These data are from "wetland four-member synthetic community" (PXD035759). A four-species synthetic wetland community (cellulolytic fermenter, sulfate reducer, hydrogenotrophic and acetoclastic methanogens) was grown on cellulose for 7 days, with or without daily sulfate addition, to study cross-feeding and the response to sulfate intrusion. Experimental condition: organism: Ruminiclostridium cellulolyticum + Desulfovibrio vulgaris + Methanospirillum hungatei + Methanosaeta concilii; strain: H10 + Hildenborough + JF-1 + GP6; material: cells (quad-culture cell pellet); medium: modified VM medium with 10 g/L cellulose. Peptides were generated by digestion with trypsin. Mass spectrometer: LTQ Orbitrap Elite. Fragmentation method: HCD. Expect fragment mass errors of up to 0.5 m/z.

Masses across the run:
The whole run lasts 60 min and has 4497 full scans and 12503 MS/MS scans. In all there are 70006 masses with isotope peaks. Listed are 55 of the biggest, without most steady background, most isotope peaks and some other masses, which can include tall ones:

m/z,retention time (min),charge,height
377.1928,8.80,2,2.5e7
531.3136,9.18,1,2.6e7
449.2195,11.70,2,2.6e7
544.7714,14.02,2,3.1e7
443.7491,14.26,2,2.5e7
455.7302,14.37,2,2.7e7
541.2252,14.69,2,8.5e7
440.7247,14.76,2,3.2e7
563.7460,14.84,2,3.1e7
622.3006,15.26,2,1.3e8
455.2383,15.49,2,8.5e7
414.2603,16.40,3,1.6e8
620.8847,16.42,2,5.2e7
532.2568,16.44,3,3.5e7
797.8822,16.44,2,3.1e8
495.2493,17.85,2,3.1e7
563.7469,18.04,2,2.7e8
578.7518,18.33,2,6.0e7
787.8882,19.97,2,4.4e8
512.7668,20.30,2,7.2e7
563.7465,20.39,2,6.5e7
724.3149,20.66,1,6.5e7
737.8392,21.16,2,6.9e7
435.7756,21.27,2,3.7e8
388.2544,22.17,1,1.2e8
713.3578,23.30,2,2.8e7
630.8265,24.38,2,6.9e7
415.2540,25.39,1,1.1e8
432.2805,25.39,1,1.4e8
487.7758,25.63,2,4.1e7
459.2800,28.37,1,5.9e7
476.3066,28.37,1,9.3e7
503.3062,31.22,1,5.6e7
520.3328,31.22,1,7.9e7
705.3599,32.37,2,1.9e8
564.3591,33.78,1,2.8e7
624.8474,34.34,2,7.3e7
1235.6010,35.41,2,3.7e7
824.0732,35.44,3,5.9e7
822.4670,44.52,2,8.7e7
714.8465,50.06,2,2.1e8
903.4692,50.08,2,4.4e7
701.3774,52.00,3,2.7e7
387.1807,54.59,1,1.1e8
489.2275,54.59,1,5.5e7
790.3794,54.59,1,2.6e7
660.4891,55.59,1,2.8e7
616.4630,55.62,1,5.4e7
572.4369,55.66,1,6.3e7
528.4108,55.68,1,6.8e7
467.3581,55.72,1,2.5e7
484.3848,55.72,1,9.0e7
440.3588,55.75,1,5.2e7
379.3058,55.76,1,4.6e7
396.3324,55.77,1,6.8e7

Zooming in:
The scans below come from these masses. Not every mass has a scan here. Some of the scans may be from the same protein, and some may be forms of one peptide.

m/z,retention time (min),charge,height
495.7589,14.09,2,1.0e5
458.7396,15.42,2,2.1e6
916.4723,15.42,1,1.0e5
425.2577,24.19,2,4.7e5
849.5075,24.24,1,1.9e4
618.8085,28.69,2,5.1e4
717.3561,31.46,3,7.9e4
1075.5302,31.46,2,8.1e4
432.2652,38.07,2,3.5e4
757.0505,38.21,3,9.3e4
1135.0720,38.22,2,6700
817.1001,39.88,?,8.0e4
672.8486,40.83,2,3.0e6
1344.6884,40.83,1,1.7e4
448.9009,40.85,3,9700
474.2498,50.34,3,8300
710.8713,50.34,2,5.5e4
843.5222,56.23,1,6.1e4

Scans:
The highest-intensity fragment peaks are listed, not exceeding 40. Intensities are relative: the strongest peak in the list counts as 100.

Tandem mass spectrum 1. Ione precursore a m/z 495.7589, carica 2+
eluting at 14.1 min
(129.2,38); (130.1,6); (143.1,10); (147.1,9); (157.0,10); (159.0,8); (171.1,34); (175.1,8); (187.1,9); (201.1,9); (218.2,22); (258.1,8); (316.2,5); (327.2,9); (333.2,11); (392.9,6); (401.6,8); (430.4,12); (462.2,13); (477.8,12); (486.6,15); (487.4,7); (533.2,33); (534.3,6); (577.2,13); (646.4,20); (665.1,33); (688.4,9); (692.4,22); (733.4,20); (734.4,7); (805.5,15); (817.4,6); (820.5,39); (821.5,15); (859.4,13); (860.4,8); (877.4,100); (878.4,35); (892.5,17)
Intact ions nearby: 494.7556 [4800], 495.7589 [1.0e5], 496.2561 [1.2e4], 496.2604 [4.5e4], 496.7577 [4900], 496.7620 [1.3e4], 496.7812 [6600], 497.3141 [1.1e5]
Leading candidate: IGSSLAEDAK, probability 99%
Source protein: Putative phage minor capsid protein (Ccel_3296, B8I129)
Assigned peaks: y(1) at 147.1, y(2) at 218.2, y(3) at 333.2, y(4) at 462.2, y(5) at 533.2, y(6) at 646.4, y(7) at 733.4, y(8) at 820.5, y(9) at 877.4, b(2) at 171.1, b(3) at 258.1, y(1)-18 at 129.2, y(2)-17 at 201.1, y(3)-17 at 316.2, y(9)-18 at 859.4, b(4)-18 at 327.2, a(2) at 143.1, p-18(2+) at 486.6, y(5) iso1 at 534.3, y(7) iso1 at 734.4, y(8) iso1 at 821.5, y(9) iso1 at 878.4

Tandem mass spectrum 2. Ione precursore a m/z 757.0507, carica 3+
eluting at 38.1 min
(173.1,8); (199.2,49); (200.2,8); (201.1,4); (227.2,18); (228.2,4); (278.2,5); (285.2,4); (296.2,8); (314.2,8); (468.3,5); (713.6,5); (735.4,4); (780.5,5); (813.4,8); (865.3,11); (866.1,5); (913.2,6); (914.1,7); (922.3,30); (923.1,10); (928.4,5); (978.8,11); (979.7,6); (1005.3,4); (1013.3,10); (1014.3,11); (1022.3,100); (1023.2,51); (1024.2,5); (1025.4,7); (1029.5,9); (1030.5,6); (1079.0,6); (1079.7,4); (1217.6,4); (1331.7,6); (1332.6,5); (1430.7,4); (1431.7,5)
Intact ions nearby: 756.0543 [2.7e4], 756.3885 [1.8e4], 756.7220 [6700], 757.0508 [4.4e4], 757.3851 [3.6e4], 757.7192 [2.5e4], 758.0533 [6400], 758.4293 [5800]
Leading candidate: LISINGIKVNSTTDYNEEMK, probability 99%
Source protein: Peptidase S1 and S6 chymotrypsin/Hap (Ccel_1938, B8I3E3)
Assigned peaks: y(2) at 278.2, y(6) at 813.4, y(7) at 928.4, y(8) at 1029.5, y(10) at 1217.6, y(11) at 1331.7, y(12) at 1430.7, y(15)(2+) at 865.3, y(16)(2+) at 922.3, y(17)(2+) at 978.8, y(18)(2+) at 1022.3, b(2) at 227.2, b(3) at 314.2, y(16)-18(2+) at 913.2, y(18)-18(2+) at 1013.3, b(3)-18 at 296.2, a(2) at 199.2, y(8) iso1 at 1030.5, y(11) iso1 at 1332.6, y(12) iso1 at 1431.7

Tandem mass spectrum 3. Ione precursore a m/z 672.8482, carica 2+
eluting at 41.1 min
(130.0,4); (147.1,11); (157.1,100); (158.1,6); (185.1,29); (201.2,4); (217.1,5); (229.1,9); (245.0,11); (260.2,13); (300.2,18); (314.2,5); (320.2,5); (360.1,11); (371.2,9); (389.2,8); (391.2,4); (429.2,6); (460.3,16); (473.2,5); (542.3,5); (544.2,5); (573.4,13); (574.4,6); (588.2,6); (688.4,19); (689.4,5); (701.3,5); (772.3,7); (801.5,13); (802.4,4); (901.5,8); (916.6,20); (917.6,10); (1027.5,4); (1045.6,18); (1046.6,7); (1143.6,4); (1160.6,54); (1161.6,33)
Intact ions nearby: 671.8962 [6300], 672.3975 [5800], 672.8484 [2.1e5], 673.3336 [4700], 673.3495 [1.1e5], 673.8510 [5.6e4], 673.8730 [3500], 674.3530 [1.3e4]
Leading candidate: AIDEDLDLAEIK, probability 99%
Source protein: Peptidase S1 and S6 chymotrypsin/Hap (Ccel_1938, B8I3E3)
Assigned peaks: y(1) at 147.1, y(2) at 260.2, y(3) at 389.2, y(4) at 460.3, y(5) at 573.4, y(6) at 688.4, y(7) at 801.5, y(8) at 916.6, y(9) at 1045.6, y(10) at 1160.6, b(2) at 185.1, b(3) at 300.2, b(4) at 429.2, b(5) at 544.2, b(7) at 772.3, y(1)-17 at 130.0, y(3)-18 at 371.2, y(9)-18 at 1027.5, y(10)-17 at 1143.6, a(2) at 157.1, y(5) iso1 at 574.4, y(6) iso1 at 689.4, y(7) iso1 at 802.4, y(8) iso1 at 917.6, y(9) iso1 at 1046.6, y(10) iso1 at 1161.6

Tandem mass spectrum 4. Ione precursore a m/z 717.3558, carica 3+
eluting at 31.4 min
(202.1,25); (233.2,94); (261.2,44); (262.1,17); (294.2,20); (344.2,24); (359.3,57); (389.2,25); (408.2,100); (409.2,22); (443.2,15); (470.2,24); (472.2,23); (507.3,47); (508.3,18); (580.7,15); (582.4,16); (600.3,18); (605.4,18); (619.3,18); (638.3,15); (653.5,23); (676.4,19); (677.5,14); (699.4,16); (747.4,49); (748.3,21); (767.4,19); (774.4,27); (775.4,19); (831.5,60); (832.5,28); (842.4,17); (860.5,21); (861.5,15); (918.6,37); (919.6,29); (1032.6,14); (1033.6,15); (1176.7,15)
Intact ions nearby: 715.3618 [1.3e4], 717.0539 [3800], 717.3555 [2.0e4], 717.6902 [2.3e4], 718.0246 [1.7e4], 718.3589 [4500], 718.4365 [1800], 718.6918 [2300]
Leading candidate: FIQTDAAINSGNSGGPLVNM[+15.9949]K, probability 99%
Source protein: Peptidase S1 and S6 chymotrypsin/Hap (Ccel_1938, B8I3E3)
Assigned peaks: y(2) at 294.2, y(3) at 408.2, y(4) at 507.3, y(6)(2+) at 359.3, y(7) at 774.4, y(8) at 831.5, y(9) at 918.6, y(10) at 1032.6, y(12) at 1176.7, b(2) at 261.2, b(3) at 389.2, b(5) at 605.4, b(6) at 676.4, b(7) at 747.4, b(8) at 860.5, y(6)-18 at 699.4, b(4)-18 at 472.2, b(8)-18 at 842.4, a(2) at 233.2, y(3) iso1 at 409.2, y(4) iso1 at 508.3, b(7) iso1 at 748.3, b(8) iso1 at 861.5

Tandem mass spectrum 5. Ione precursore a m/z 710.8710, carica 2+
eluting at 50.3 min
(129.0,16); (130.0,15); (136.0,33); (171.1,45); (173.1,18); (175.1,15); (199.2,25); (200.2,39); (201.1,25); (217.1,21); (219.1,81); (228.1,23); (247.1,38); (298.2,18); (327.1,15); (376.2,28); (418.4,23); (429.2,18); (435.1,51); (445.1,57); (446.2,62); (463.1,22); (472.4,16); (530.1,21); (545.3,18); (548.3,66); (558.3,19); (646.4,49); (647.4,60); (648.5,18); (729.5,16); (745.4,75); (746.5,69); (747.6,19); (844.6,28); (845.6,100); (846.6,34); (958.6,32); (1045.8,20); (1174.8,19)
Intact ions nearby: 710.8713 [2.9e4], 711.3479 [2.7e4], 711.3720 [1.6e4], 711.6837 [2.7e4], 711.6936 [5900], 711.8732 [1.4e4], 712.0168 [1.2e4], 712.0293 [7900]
Leading candidate: DMESIVVVLSNSK, probability 99%
Source protein: Peptidase S1 and S6 chymotrypsin/Hap (Ccel_1938, B8I3E3)
Assigned peaks: y(5) at 548.3, y(6) at 647.4, y(7) at 746.5, y(8) at 845.6, y(9) at 958.6, y(10) at 1045.8, y(11) at 1174.8, b(2) at 247.1, b(3) at 376.2, b(4) at 463.1, y(2)-17 at 217.1, y(7)-17 at 729.5, b(4)-18 at 445.1, b(5)-18 at 558.3, a(2) at 219.1, y(4) or a(4) at 435.1, y(6) iso1 at 648.5, y(7) iso1 at 747.6, y(8) iso1 at 846.6

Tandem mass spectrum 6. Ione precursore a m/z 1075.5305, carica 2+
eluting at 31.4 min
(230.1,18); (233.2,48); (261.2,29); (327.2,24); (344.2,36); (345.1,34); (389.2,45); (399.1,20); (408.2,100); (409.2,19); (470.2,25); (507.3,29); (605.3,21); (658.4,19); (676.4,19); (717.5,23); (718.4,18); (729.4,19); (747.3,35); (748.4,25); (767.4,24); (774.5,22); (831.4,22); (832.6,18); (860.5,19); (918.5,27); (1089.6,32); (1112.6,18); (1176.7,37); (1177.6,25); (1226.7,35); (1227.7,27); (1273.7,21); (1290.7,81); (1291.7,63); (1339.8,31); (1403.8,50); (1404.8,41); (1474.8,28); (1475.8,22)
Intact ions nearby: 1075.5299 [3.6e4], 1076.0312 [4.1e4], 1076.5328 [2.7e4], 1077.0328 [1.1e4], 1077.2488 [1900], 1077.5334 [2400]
Same neutral mass as scan 4, at another charge and at about the same time. The peaks in common include that scan's b(7), b(8), y(3), y(4), y(7), y(8), y(9) and y(12).
Leading candidate: FIQTDAAINSGNSGGPLVNM[+15.9949]K, probability 99%
Source protein: Peptidase S1 and S6 chymotrypsin/Hap (Ccel_1938, B8I3E3)
Assigned peaks: y(3) at 408.2, y(4) at 507.3, y(6) at 717.5, y(7) at 774.5, y(8) at 831.4, y(9) at 918.5, y(11) at 1089.6, y(12) at 1176.7, y(13) at 1290.7, y(14) at 1403.8, y(15) at 1474.8, b(2) at 261.2, b(3) at 389.2, b(5) at 605.3, b(6) at 676.4, b(7) at 747.3, b(8) at 860.5, y(13)-17 at 1273.7, b(6)-18 at 658.4, b(7)-18 at 729.4, a(2) at 233.2, y(3) iso1 at 409.2, y(12) iso1 at 1177.6, y(13) iso1 at 1291.7, y(14) iso1 at 1404.8, y(15) iso1 at 1475.8

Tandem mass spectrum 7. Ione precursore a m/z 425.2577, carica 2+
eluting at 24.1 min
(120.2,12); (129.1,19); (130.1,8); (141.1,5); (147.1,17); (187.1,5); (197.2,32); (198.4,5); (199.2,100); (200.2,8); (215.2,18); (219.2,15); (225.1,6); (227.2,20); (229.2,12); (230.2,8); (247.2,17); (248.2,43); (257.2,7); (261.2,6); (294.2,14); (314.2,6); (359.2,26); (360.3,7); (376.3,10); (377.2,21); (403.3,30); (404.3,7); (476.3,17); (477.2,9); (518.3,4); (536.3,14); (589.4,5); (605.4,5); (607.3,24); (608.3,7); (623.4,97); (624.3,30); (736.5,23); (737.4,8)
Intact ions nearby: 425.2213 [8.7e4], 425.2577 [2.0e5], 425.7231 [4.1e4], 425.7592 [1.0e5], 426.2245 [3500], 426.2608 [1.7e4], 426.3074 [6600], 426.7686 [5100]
Leading candidate: IIFVETK, probability 98%
Source protein: VRR-NUC domain protein (Ccel_3056, B8I916)
Assigned peaks: y(1) at 147.1, y(2) at 248.2, y(3) at 377.2, y(4) at 476.3, y(5) at 623.4, y(6) at 736.5, b(2) at 227.2, y(1)-18 at 129.1, y(3)-18 at 359.2, y(5)-18 at 605.4, a(2) at 199.2, imm. F at 120.2, y(3)-18 iso1 at 360.3, y(5) iso1 at 624.3, y(6) iso1 at 737.4

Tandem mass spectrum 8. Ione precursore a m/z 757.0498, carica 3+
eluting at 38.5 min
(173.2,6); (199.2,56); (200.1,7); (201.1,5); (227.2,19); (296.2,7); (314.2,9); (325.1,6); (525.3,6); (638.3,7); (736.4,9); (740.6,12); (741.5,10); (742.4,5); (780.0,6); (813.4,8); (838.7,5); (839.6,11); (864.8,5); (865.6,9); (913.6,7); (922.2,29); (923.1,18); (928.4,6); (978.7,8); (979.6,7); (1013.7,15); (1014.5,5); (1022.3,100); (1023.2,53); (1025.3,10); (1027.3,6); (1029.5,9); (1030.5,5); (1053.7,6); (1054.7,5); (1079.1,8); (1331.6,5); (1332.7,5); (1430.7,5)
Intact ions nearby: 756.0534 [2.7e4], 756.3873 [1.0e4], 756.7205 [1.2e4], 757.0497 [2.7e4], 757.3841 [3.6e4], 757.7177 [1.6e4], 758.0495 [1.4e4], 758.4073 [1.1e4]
Same precursor as scan 2 and at about the same time. Shared peaks include scan 2's y(7), y(8), y(11), y(12), y(15)(2+), y(16)(2+), y(17)(2+) and y(18)(2+).
Leading candidate: LISINGIKVNSTTDYNEEMK, probability 99%
Source protein: Peptidase S1 and S6 chymotrypsin/Hap (Ccel_1938, B8I3E3)
Assigned peaks: y(6) at 813.4, y(7) at 928.4, y(8) at 1029.5, y(11) at 1331.6, y(12) at 1430.7, y(13)(2+) at 780.0, y(15)(2+) at 864.8, y(16)(2+) at 922.2, y(17)(2+) at 978.7, y(18)(2+) at 1022.3, b(2) at 227.2, b(3) at 314.2, b(8) at 839.6, b(3)-18 at 296.2, a(2) at 199.2, y(8) iso1 at 1030.5

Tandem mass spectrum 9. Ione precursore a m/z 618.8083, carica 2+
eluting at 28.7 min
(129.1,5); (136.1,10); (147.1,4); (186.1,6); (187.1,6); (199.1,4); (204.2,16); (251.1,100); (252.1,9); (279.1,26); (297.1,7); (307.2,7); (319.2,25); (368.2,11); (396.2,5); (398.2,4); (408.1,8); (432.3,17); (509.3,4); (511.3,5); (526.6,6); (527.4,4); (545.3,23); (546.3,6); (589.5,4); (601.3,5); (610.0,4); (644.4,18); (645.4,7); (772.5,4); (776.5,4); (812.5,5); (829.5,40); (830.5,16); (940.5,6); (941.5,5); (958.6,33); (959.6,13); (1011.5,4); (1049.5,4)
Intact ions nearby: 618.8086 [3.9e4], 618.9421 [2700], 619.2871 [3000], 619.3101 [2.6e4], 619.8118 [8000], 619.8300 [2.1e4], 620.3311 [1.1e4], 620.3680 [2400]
Leading candidate: DYEGQVLIDGK, probability 99%
Source protein: ABC transporter related (Ccel_1918, B8I3C3)
Assigned peaks: y(1) at 147.1, y(2) at 204.2, y(3) at 319.2, y(4) at 432.3, y(5) at 545.3, y(6) at 644.4, y(7) at 772.5, y(8) at 829.5, y(9) at 958.6, b(2) at 279.1, b(3) at 408.1, y(1)-18 at 129.1, y(2)-18 at 186.1, y(2)-17 at 187.1, y(5)-18 at 527.4, y(8)-17 at 812.5, y(9)-18 at 940.5, a(2) at 251.1, p-18(2+) at 610.0, imm. Y at 136.1, y(5) iso1 at 546.3, y(6) iso1 at 645.4, y(8) iso1 at 830.5, y(9) iso1 at 959.6

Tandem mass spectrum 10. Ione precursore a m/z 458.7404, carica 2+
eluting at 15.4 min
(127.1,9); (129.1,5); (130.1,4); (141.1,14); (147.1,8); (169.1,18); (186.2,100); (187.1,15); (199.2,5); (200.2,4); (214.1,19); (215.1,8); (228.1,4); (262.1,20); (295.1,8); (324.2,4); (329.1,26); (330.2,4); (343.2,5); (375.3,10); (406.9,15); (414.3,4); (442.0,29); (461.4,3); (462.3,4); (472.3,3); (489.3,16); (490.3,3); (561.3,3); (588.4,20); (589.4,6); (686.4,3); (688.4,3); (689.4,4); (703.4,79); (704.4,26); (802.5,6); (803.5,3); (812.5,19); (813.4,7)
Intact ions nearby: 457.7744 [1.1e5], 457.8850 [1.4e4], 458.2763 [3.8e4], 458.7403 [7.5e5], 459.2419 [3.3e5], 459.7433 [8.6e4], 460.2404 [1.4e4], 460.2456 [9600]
Leading candidate: NVDVNIDK, probability 99%
Source protein: ABC transporter related (Ccel_0466, B8I6F6)
Assigned peaks: y(1) at 147.1, y(2) at 262.1, y(3) at 375.3, y(4) at 489.3, y(5) at 588.4, y(6) at 703.4, y(7) at 802.5, b(2) at 214.1, b(3) at 329.1, y(1)-18 at 129.1, y(4)-17 at 472.3, y(6)-17 at 686.4, a(2) at 186.2, y(4) iso1 at 490.3, y(5) iso1 at 589.4, y(6) iso1 at 704.4, y(7) iso1 at 803.5

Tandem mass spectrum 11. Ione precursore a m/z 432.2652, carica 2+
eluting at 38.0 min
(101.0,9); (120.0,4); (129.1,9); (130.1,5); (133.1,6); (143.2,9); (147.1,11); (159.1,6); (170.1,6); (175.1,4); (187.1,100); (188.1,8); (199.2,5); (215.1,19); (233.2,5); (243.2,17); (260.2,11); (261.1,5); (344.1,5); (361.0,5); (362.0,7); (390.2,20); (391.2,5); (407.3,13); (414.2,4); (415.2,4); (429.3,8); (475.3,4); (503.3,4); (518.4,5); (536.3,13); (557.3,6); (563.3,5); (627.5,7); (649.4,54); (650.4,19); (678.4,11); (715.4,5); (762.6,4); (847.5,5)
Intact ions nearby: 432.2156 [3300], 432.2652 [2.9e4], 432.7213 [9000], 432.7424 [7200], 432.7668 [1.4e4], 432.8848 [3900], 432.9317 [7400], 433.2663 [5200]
Leading candidate: TLIEFIK, probability 99%
Source protein: Phosphohexomutase (Ccel_1179, B8I036)
Assigned peaks: y(1) at 147.1, y(2) at 260.2, y(3) at 407.3, y(4) at 536.3, y(5) at 649.4, y(6) at 762.6, b(2) at 215.1, y(1)-18 at 129.1, y(2)-17 at 243.2, y(3)-17 at 390.2, y(4)-18 at 518.4, a(2) at 187.1, a(4) at 429.3, imm. F at 120.0, y(3)-17 iso1 at 391.2, y(5) iso1 at 650.4

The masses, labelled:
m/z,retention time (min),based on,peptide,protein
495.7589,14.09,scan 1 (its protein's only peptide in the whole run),IGSSLAEDAK,Putative phage minor capsid protein (B8I129) (rests on one peptide)
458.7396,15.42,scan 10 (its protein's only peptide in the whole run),NVDVNIDK,ABC transporter related (B8I6F6) (rests on one peptide)
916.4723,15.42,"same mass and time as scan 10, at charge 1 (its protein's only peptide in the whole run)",NVDVNIDK,ABC transporter related (B8I6F6) (rests on one peptide)
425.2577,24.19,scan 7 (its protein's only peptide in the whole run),IIFVETK,VRR-NUC domain protein (B8I916) (rests on one peptide)
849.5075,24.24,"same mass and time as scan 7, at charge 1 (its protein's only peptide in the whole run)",IIFVETK,VRR-NUC domain protein (B8I916) (rests on one peptide)
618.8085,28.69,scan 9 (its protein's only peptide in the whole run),DYEGQVLIDGK,ABC transporter related (B8I3C3) (rests on one peptide)
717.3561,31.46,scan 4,FIQTDAAINSGNSGGPLVNM[+15.9949]K,Peptidase S1 and S6 chymotrypsin/Hap (B8I3E3)
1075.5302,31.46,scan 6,FIQTDAAINSGNSGGPLVNM[+15.9949]K,Peptidase S1 and S6 chymotrypsin/Hap (B8I3E3)
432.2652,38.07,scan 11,TLIEFIK,Phosphohexomutase (B8I036)
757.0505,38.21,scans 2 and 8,LISINGIKVNSTTDYNEEMK,Peptidase S1 and S6 chymotrypsin/Hap (B8I3E3)
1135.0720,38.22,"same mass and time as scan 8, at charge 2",LISINGIKVNSTTDYNEEMK,Peptidase S1 and S6 chymotrypsin/Hap (B8I3E3)
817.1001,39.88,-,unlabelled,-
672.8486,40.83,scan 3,AIDEDLDLAEIK,Peptidase S1 and S6 chymotrypsin/Hap (B8I3E3)
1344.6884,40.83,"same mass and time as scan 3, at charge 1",AIDEDLDLAEIK,Peptidase S1 and S6 chymotrypsin/Hap (B8I3E3)
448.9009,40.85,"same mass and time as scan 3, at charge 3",AIDEDLDLAEIK,Peptidase S1 and S6 chymotrypsin/Hap (B8I3E3)
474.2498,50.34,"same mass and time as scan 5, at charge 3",DMESIVVVLSNSK,Peptidase S1 and S6 chymotrypsin/Hap (B8I3E3)
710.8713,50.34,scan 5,DMESIVVVLSNSK,Peptidase S1 and S6 chymotrypsin/Hap (B8I3E3)
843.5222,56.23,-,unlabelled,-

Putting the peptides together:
- Scans 2, 3, 4, 5, 6 and 8: 4 peptides of Peptidase S1 and S6 chymotrypsin/Hap (Ccel_1938, B8I3E3). These scans cover residues 134-146, 154-165, 221-241 and 330-349 of its 377 residues.